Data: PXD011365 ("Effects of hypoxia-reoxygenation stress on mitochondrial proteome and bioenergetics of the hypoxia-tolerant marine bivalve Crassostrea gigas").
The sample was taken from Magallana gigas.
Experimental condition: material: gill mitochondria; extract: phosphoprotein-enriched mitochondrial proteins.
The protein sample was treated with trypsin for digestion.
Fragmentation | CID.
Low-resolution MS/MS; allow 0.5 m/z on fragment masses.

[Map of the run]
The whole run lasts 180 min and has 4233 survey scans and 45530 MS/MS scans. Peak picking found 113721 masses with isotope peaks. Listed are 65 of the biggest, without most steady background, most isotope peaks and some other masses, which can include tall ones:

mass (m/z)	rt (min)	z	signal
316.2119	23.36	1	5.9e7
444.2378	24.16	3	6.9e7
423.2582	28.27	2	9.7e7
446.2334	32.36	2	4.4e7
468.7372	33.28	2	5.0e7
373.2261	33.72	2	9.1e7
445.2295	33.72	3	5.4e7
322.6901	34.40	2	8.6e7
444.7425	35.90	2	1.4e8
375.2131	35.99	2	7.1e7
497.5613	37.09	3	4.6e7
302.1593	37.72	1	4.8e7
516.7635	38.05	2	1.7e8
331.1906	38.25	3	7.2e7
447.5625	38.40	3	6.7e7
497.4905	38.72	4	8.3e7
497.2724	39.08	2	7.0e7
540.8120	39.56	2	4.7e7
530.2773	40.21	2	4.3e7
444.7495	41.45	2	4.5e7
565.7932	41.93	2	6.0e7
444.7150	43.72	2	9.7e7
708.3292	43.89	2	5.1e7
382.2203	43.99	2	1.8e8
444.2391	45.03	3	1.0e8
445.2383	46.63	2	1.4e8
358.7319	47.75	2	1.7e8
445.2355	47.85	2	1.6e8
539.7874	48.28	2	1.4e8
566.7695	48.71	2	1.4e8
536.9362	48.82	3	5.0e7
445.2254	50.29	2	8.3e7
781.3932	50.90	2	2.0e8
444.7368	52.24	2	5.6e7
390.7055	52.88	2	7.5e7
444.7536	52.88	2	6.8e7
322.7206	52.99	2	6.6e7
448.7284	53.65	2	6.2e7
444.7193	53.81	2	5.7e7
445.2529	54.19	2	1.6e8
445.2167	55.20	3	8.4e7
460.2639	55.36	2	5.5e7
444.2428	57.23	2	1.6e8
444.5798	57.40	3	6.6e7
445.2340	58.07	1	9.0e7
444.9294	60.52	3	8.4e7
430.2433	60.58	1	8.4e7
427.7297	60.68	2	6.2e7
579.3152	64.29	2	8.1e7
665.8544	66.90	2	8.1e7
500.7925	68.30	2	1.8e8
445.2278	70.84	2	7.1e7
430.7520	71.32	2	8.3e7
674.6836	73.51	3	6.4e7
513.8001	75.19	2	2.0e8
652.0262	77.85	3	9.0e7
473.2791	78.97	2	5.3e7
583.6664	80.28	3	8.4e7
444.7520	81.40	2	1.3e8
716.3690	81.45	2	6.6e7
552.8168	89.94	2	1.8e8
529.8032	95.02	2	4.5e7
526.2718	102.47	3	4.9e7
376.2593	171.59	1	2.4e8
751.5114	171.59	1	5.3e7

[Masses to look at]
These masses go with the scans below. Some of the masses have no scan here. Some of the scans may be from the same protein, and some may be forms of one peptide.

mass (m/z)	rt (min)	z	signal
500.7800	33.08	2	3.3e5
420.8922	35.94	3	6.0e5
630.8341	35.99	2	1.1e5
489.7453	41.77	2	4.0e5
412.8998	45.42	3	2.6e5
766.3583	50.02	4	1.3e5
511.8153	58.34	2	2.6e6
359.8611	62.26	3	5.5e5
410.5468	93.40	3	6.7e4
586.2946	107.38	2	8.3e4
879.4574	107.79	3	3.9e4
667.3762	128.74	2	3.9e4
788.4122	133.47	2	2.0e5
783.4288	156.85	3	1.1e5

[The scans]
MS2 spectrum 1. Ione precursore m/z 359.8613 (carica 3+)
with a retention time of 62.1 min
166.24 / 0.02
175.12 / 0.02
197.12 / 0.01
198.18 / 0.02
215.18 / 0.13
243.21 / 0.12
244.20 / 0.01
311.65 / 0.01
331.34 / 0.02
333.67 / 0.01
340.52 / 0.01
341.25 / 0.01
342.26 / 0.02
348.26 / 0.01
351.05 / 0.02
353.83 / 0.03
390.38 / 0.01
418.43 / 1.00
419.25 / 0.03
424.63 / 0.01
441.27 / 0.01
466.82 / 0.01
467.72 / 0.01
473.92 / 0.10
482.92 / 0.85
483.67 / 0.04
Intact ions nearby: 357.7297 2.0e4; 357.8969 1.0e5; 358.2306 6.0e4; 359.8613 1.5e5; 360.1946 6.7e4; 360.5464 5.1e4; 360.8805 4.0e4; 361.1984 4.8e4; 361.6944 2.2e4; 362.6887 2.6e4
Fragment matches: none
Sequences that fit: not identified

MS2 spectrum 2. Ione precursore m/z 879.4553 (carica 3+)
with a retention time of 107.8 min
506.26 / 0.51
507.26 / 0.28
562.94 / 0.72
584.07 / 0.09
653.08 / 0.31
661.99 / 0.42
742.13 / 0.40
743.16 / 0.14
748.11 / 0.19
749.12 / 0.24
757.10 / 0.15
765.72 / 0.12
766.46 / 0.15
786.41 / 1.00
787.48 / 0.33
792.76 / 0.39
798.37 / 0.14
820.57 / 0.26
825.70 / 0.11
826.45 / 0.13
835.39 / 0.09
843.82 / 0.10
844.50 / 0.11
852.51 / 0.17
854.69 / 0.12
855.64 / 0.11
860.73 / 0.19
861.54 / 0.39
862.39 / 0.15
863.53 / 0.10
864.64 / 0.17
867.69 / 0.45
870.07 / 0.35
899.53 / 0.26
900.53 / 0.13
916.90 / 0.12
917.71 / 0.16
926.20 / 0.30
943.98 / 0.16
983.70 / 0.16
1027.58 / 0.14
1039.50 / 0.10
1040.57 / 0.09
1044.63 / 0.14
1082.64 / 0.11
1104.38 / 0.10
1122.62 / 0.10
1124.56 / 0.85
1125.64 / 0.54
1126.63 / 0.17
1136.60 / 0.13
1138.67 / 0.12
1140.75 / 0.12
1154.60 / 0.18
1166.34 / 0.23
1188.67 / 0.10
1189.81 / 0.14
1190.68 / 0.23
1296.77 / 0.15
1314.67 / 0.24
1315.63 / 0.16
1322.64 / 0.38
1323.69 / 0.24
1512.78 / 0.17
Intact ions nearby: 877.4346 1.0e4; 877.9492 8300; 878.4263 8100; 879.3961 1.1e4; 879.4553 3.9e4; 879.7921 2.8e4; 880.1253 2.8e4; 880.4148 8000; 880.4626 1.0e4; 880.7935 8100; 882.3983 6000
Fragment matches: 786.41 is y7, 899.53 is y8, 1124.56 is y10, 562.94 is y10^2, 1322.64 is y12, 661.99 is y12^2, 749.12 is y13^2, 1140.75 is b10, 1314.67 is b11, 1512.78 is b13, 757.10 is b13^2, 926.20 is b16^2, 1138.67 is b20^2, 1122.62 is b10-H2O, 787.48 is y7 isotope, 900.53 is y8 isotope, 1125.64 is y10 isotope, 1315.63 is b11 isotope, 1323.69 is y12 isotope
Sequences that fit:
#1 EKPTQLGC[+57.0215]LLC[+71.0371]PTPQLPLSQGER, probability 40%
Source protein: Hepatocyte growth factor receptor (A0A8W8LLR9, Magallana gigas), if the peptide is right

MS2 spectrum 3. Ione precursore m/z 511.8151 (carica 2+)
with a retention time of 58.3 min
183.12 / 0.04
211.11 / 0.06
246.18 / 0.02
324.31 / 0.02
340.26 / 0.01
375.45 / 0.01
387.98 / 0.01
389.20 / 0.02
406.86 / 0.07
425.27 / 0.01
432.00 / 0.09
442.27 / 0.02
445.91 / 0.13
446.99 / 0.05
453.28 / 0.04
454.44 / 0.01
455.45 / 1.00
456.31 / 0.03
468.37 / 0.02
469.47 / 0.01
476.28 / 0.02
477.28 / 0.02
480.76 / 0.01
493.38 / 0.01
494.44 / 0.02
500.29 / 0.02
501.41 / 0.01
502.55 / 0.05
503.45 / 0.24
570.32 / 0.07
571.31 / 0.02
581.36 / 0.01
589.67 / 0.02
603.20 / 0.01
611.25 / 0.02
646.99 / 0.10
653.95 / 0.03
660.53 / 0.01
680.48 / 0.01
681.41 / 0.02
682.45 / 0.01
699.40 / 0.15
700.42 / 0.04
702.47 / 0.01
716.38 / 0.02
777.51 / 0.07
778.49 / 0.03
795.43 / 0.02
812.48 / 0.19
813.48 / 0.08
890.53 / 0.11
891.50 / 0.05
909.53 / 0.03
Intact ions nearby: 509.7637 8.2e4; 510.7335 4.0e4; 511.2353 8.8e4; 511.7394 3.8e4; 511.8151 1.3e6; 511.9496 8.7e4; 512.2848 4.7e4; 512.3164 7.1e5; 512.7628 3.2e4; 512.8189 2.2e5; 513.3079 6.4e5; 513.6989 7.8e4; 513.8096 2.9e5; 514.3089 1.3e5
Fragment matches: 246.18 is y2, 570.32 is y5, 699.40 is y6, 812.48 is y7, 406.86 is y7^2, 909.53 is y8, 455.45 is y8^2, 211.11 is b2, 324.31 is b3, 453.28 is b4, 777.51 is b7, 890.53 is b8, 445.91 is b8^2, 681.41 is y6-H2O, 183.12 is a2, 454.44 is b4 isotope, 571.31 is y5 isotope, 700.42 is y6 isotope, 778.49 is b7 isotope, 813.48 is y7 isotope
Sequences that fit:
#1 LPIEKPVIN, probability 99%
Source protein: Mitochondrial pyruvate carrier (A0A8W8JL13, Magallana gigas)

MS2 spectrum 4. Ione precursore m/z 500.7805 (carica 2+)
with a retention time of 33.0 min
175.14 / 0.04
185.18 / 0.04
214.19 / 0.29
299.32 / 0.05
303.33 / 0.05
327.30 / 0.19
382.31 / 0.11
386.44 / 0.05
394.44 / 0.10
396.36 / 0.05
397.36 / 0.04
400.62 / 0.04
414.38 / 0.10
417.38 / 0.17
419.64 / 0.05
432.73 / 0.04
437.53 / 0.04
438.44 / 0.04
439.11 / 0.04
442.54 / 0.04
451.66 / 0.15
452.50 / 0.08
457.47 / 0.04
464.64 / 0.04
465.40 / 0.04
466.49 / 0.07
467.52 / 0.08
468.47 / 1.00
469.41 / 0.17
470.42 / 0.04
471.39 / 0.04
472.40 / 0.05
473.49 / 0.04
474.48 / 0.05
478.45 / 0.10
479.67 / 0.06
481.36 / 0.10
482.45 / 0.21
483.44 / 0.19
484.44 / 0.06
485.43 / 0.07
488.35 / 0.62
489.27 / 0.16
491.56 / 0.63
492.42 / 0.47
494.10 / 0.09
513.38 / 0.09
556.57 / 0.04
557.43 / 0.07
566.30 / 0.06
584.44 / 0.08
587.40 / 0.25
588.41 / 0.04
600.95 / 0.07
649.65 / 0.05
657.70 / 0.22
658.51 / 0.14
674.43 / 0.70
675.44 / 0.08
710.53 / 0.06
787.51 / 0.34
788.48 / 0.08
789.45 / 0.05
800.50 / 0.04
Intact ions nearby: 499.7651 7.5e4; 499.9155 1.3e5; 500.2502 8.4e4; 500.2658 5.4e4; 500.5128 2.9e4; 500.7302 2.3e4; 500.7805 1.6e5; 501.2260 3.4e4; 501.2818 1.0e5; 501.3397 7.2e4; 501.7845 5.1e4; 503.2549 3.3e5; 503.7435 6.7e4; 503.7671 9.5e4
Fragment matches: 175.14 is y1, 303.33 is y2, 417.38 is y3, 488.35 is y4, 587.40 is y5, 674.43 is y6, 787.51 is y7, 394.44 is y7^2, 214.19 is b2, 327.30 is b3, 414.38 is b4, 513.38 is b5, 584.44 is b6, 471.39 is y4-NH3, 396.36 is b4-H2O, 566.30 is b6-H2O, 299.32 is a3, 491.56 is precursor-H2O^2, 489.27 is y4 isotope, 588.41 is y5 isotope, 675.44 is y6 isotope, 788.48 is y7 isotope
Sequences that fit:
#1 VNISVANQR, probability 99%
Source protein: Heterogeneous nuclear ribonucleoprotein Q (CGI_10028368, K1R7I9, Magallana gigas)

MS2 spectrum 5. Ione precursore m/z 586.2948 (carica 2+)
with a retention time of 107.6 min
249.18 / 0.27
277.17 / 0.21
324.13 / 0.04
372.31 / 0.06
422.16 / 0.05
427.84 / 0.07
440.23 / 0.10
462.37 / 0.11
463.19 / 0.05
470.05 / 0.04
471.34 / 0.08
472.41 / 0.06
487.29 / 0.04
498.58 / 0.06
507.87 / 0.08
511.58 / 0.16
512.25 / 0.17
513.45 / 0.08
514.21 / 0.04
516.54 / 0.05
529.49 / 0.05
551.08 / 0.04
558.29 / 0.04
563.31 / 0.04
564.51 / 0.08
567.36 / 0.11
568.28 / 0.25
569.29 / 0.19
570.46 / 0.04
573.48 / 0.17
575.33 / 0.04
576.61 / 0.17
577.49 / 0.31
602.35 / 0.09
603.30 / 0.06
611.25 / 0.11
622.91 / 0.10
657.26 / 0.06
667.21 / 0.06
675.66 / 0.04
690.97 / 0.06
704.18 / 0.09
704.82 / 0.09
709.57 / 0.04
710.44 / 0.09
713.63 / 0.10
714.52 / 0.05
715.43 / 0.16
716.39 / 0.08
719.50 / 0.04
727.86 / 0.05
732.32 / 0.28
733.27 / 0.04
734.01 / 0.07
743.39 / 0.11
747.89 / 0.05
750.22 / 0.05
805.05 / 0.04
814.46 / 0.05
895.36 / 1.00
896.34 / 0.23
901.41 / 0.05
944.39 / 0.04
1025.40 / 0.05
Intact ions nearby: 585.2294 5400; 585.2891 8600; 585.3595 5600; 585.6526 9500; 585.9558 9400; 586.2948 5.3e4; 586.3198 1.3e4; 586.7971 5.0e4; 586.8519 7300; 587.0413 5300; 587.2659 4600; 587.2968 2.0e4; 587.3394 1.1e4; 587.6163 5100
Fragment matches: 569.29 is y4, 732.32 is y5, 895.36 is y6, 277.17 is b2, 440.23 is b3, 603.30 is b4, 1025.40 is b7, 249.18 is a2, 577.49 is precursor-H2O^2, 570.46 is y4 isotope, 733.27 is y5 isotope, 896.34 is y6 isotope
Sequences that fit:
#1 LYYYFFQK, probability 99%
Source protein: J domain-containing protein (A0A8W8JHN9, Magallana gigas)

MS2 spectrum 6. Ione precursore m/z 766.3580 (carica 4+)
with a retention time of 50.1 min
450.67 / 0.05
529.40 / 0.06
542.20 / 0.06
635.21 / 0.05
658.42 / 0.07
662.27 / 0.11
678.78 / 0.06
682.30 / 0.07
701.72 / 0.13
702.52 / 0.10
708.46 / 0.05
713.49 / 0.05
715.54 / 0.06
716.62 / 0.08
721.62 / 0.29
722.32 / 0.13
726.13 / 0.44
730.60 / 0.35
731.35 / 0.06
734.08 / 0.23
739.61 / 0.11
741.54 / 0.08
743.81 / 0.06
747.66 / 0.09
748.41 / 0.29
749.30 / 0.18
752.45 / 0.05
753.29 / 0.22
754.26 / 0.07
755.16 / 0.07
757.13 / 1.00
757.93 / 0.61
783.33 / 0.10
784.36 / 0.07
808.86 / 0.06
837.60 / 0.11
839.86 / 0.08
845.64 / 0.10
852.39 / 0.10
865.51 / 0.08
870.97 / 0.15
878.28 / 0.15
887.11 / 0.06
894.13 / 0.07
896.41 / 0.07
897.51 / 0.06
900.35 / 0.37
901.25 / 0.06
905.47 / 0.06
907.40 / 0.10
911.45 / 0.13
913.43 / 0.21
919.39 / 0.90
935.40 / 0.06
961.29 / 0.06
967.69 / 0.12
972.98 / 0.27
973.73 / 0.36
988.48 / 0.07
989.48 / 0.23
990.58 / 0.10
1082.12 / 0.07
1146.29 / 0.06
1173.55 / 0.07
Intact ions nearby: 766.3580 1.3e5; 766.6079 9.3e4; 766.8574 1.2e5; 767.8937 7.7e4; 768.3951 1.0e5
Fragment matches: 529.40 is y5, 658.42 is y6, 716.62 is y13^2, 808.86 is y15^2, 837.60 is y23^3, 919.39 is y26^3, 1082.12 is b21^2, 845.64 is b24^3, 972.98 is b28^3, 900.35 is y8 or y25^3, 973.73 is y27^3 or y18^2
Sequences that fit:
#1 GSYGSTSQGQYKN[+0.9840]SKGADSEEQNEVVAIK, probability 65%
#2 GSYGSTSQ[+0.9840]GQYKNSKGADSEEQNEVVAIK, probability 10%
#3 GSYGSTSQGQ[+0.9840]YKNSKGADSEEQNEVVAIK, probability 5%
The fragments leave the site open.
Source protein: Hepatocyte growth factor receptor (A0A8W8LLR9, Magallana gigas)

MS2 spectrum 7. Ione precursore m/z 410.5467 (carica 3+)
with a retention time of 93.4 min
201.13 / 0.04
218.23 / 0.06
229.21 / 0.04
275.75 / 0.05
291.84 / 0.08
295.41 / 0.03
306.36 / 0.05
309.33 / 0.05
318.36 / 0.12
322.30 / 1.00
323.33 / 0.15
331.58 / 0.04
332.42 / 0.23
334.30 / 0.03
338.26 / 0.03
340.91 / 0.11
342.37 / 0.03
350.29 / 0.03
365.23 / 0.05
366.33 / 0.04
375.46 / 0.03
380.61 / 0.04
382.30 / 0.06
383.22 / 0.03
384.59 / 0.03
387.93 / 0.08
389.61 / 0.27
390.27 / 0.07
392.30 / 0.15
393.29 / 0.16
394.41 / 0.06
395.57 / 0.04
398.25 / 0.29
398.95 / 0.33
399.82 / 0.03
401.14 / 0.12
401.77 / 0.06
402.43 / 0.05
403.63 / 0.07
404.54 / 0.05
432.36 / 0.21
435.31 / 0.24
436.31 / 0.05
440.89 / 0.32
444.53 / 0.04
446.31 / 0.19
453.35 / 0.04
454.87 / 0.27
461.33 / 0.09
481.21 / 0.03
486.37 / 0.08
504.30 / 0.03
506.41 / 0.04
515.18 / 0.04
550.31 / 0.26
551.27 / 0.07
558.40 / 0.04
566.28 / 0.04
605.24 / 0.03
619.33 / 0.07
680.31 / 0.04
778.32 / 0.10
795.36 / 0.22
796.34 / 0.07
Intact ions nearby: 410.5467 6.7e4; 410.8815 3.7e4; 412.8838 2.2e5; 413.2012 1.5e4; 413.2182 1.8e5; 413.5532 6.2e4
Fragment matches: 322.30 is y2, 435.31 is y3, 550.31 is y4, 201.13 is b2, 338.26 is b3, 453.35 is b4, 566.28 is b5, 680.31 is b6, 340.91 is b6^2, 795.36 is b7, 398.25 is b7^2, 454.87 is b8^2, 436.31 is y3 isotope, 551.27 is y4 isotope, 796.34 is b7 isotope
Sequences that fit:
#1 SIHDLNDIFR, probability 99%
Source protein: Syntaxin-16 (CGI_10009064, K1QLU1, Magallana gigas)

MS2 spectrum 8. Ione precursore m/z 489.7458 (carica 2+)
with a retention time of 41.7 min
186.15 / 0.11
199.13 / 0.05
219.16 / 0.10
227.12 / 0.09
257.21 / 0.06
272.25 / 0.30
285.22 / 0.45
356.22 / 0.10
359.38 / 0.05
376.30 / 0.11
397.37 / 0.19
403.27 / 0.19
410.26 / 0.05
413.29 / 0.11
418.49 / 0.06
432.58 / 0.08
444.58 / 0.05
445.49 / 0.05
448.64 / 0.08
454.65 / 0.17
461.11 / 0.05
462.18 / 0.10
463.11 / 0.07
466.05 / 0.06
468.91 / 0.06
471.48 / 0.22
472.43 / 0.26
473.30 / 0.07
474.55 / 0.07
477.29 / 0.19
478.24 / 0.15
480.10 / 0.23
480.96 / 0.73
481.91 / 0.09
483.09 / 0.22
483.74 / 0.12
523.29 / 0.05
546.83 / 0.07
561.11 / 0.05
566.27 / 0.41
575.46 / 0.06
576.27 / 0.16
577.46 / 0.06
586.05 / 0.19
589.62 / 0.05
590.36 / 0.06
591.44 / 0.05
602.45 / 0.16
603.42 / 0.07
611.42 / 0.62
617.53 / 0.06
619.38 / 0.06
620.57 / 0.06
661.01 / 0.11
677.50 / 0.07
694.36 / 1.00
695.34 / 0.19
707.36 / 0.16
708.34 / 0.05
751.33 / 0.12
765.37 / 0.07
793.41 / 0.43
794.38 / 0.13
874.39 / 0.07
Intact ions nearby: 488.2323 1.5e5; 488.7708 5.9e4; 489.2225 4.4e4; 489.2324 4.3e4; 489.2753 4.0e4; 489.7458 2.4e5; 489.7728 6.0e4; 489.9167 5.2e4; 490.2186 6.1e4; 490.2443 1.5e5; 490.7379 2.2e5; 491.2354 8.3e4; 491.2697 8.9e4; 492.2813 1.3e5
Fragment matches: 272.25 is y2, 403.27 is y3, 566.27 is y4, 694.36 is y5, 793.41 is y6, 397.37 is y6^2, 186.15 is b2, 285.22 is b3, 413.29 is b4, 576.27 is b5, 707.36 is b6, 257.21 is a3, 480.96 is precursor-H2O^2, 577.46 is b5 isotope, 695.34 is y5 isotope, 708.34 is b6 isotope, 794.38 is y6 isotope
Sequences that fit:
#1 NAVQYMPR, probability 99%
Source protein: J domain-containing protein (A0A8W8JHN9, Magallana gigas)

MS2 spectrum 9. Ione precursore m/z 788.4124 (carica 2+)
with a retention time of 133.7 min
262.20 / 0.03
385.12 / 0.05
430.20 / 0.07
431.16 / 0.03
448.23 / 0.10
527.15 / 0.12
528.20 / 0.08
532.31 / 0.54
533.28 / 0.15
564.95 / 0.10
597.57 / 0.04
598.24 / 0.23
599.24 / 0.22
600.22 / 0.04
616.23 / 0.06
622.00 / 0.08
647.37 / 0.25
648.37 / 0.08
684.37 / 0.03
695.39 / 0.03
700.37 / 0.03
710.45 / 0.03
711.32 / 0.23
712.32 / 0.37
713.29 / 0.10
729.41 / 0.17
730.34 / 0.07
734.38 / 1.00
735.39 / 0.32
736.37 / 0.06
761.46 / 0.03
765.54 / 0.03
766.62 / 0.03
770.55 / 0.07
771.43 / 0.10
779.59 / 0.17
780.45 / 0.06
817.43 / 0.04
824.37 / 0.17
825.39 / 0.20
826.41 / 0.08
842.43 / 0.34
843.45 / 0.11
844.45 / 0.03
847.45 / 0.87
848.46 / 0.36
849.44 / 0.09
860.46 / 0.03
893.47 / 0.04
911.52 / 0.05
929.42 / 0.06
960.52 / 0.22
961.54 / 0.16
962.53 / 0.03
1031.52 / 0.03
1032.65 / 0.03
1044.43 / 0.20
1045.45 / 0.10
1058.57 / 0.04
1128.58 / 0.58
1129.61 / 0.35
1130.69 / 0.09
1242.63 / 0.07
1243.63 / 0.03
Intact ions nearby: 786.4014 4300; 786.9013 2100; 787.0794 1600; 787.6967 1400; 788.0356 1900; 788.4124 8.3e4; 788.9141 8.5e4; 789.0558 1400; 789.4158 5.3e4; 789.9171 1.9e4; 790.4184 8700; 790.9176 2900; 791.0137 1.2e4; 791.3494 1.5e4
Fragment matches: 532.31 is y4, 647.37 is y5, 734.38 is y6, 847.45 is y7, 960.52 is y8, 1031.52 is y9, 1128.58 is y10, 564.95 is y10^2, 1242.63 is y11, 622.00 is y11^2, 695.39 is y12^2, 448.23 is b4, 616.23 is b6, 729.41 is b7, 842.43 is b8, 929.42 is b9, 1044.43 is b10, 430.20 is b4-H2O, 527.15 is b5-H2O, 598.24 is b6-H2O, 711.32 is b7-H2O, 712.32 is b7-NH3, 824.37 is b8-H2O, 825.39 is b8-NH3, 911.52 is b9-H2O, 779.59 is precursor-H2O^2, 533.28 is y4 isotope, 648.37 is y5 isotope, 713.29 is b7-NH3 isotope, 730.34 is b7 isotope, 735.39 is y6 isotope, 826.41 is b8-NH3 isotope, 843.45 is b8 isotope, 848.46 is y7 isotope, 961.54 is y8 isotope, 1045.45 is b10 isotope, 1129.61 is y10 isotope, 1243.63 is y11 isotope
Sequences that fit:
#1 EGFNPALISDPLFR, probability 99%
Source protein: long-chain-fatty-acid--CoA ligase (CGI_10021634, K1RDJ5, Magallana gigas)

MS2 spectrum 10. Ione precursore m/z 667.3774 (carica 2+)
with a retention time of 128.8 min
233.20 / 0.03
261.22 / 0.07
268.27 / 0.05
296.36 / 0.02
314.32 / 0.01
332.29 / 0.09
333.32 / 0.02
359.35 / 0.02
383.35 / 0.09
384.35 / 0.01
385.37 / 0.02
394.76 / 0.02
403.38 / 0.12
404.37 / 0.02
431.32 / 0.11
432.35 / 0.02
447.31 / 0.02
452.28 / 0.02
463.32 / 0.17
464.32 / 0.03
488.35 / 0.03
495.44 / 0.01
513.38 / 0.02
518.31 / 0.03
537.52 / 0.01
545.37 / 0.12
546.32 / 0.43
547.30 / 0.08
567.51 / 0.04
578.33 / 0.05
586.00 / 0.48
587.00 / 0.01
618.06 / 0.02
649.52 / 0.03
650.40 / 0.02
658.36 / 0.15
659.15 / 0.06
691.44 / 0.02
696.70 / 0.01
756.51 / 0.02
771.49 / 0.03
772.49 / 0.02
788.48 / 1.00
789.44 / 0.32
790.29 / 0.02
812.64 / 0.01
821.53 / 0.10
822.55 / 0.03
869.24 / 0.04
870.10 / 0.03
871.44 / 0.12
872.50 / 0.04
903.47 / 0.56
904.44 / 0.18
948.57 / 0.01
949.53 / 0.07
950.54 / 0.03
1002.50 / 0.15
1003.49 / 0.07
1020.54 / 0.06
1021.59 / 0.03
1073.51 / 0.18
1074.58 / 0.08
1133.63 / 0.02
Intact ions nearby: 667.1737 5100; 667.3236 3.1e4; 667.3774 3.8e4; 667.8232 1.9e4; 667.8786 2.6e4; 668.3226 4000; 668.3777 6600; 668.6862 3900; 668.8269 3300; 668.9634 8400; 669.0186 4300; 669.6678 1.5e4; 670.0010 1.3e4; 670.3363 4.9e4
Fragment matches: 488.35 is y4, 545.37 is y5, 821.53 is y7, 949.53 is y8, 1020.54 is y9, 567.51 is y10^2, 1002.50 is y9-H2O, 771.49 is b7-H2O, 822.55 is y7 isotope, 950.54 is y8 isotope, 1021.59 is y9 isotope
Sequences that fit:
#1 VTIAQYIGELAR, probability 99%
Source protein: long-chain-fatty-acid--CoA ligase (CGI_10021634, K1RDJ5, Magallana gigas)

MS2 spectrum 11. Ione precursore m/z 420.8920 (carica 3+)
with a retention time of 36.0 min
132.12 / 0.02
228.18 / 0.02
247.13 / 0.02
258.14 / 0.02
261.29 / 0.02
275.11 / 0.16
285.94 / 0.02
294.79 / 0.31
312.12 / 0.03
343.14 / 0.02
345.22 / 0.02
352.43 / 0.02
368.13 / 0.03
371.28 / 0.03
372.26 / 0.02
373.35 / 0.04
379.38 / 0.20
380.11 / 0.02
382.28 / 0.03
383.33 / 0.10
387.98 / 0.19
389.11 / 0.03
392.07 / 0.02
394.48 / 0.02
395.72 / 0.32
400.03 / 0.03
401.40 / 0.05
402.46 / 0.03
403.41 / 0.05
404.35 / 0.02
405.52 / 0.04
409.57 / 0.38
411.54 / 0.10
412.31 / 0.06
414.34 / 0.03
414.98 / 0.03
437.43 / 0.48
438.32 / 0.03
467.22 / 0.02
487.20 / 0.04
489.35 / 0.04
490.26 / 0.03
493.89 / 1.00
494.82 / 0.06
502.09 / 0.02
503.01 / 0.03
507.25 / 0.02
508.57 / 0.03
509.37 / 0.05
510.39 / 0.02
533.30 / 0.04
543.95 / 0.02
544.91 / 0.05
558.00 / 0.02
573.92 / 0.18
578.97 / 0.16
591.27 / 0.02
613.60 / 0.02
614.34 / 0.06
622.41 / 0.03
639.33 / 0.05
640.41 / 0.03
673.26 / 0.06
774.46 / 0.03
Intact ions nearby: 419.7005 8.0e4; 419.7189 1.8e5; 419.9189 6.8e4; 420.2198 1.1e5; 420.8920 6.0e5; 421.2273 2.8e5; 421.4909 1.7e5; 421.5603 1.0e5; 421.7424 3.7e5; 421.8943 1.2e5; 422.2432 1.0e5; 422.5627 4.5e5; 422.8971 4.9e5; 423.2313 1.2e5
Fragment matches: 345.22 is y3, 294.79 is y5^2, 774.46 is y7, 437.43 is y8^2, 493.89 is y9^2, 573.92 is y10^2, 383.33 is y10^3, 275.11 is b2, 487.20 is b4, 673.26 is b6, 247.13 is a2, 387.98 is y7^2 or b3
Sequences that fit:
#1 NC[+57.0215]LVADDKVVK, probability 99%
Source protein: Hepatocyte growth factor receptor (A0A8W8LLR9, Magallana gigas)

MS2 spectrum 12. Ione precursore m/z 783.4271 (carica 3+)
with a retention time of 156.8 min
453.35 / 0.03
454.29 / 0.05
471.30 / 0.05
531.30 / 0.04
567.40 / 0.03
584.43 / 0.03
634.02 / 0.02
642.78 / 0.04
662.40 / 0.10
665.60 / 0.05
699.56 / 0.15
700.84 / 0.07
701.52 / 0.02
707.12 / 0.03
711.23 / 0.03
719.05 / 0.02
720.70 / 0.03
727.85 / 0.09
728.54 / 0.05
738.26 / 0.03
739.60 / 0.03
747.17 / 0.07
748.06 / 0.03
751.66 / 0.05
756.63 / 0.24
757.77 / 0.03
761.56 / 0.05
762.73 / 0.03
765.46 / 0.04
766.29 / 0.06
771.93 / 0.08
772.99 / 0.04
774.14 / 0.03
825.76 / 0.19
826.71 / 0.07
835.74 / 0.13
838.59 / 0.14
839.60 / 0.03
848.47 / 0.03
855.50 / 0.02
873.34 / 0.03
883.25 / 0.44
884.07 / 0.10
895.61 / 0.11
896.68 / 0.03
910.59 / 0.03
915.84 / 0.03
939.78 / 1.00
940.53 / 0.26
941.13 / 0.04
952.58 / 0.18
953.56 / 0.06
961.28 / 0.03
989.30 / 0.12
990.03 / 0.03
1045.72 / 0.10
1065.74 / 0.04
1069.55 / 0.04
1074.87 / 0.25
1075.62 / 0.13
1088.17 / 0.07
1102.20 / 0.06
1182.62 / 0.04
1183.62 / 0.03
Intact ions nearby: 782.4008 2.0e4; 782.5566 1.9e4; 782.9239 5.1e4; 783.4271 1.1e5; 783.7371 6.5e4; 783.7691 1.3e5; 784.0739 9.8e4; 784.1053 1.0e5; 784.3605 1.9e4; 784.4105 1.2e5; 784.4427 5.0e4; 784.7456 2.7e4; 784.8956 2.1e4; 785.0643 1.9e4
Fragment matches: 855.50 is y7, 825.76 is y15^2, 883.25 is y16^2, 939.78 is y17^2, 989.30 is y18^2, 1074.87 is y20^2, 471.30 is b5, 584.43 is b6, 699.56 is b7, 662.40 is b13^2
Sequences that fit:
#1 SLGNVIDPLDVISGITLEDLHK, probability 90%
Source protein: valine--tRNA ligase (CGI_10005888, K1PNV7, Magallana gigas)

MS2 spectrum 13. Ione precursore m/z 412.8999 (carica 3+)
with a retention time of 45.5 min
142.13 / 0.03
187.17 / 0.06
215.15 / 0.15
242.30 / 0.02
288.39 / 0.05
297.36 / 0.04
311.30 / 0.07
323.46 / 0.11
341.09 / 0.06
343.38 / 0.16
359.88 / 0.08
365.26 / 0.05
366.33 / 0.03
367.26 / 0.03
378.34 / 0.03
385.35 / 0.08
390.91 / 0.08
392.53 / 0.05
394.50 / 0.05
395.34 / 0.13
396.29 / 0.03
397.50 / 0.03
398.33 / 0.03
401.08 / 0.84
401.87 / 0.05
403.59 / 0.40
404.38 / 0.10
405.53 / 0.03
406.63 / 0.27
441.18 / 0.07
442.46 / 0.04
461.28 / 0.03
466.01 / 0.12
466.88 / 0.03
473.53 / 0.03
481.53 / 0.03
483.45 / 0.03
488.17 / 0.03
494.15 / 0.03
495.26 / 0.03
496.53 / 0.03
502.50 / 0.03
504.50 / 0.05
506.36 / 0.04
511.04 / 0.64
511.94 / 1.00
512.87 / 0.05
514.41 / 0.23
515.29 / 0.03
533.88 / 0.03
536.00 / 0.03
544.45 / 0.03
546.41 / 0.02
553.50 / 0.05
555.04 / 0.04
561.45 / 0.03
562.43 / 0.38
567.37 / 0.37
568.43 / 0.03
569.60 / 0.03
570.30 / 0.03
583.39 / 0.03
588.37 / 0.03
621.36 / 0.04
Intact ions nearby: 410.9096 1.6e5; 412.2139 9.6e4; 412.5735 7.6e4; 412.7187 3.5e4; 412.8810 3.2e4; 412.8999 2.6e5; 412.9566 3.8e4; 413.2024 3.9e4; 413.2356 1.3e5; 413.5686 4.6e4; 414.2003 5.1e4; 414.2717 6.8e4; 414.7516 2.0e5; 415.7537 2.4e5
Fragment matches: none
Sequences that fit: no reliable match

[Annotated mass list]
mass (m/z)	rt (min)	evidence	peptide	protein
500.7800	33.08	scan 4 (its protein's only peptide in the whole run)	VNISVANQR	Heterogeneous nuclear ribonucleoprotein Q (K1R7I9) (rests on one peptide)
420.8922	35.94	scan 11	NC[+57.0215]LVADDKVVK	Hepatocyte growth factor receptor (A0A8W8LLR9)
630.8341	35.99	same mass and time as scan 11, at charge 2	NC[+57.0215]LVADDKVVK	Hepatocyte growth factor receptor (A0A8W8LLR9)
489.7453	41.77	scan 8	NAVQYMPR	J domain-containing protein (A0A8W8JHN9)
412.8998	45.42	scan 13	unlabelled	-
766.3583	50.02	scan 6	GSYGSTSQGQYKN[+0.9840]SKGADSEEQNEVVAIK (site uncertain)	Hepatocyte growth factor receptor (A0A8W8LLR9)
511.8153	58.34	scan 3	LPIEKPVIN	Mitochondrial pyruvate carrier (A0A8W8JL13)
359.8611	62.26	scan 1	unlabelled	-
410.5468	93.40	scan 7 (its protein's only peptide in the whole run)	SIHDLNDIFR	Syntaxin-16 (K1QLU1) (rests on one peptide)
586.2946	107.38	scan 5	LYYYFFQK	J domain-containing protein (A0A8W8JHN9)
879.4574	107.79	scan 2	EKPTQLGC[+57.0215]LLC[+71.0371]PTPQLPLSQGER (only a guess)	Hepatocyte growth factor receptor (A0A8W8LLR9), if the peptide is right
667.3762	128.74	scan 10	VTIAQYIGELAR	long-chain-fatty-acid--CoA ligase (K1RDJ5)
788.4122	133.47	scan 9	EGFNPALISDPLFR	long-chain-fatty-acid--CoA ligase (K1RDJ5)
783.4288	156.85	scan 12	SLGNVIDPLDVISGITLEDLHK	valine--tRNA ligase (K1PNV7)

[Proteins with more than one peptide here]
- Scans 5 and 8: 2 peptides of J domain-containing protein (A0A8W8JHN9, Magallana gigas). These scans cover residues 233-240 and 354-361 of its 772 residues.
- Scans 6 and 11: 2 peptides of Hepatocyte growth factor receptor (A0A8W8LLR9, Magallana gigas). These scans cover residues 1280-1308 and 1408-1418 of its 1570 residues. Scan 2 may belong here too.
- Scans 9 and 10: 2 peptides of long-chain-fatty-acid--CoA ligase (CGI_10021634, K1RDJ5, Magallana gigas). These scans cover residues 307-318 and 589-602 of its 627 residues.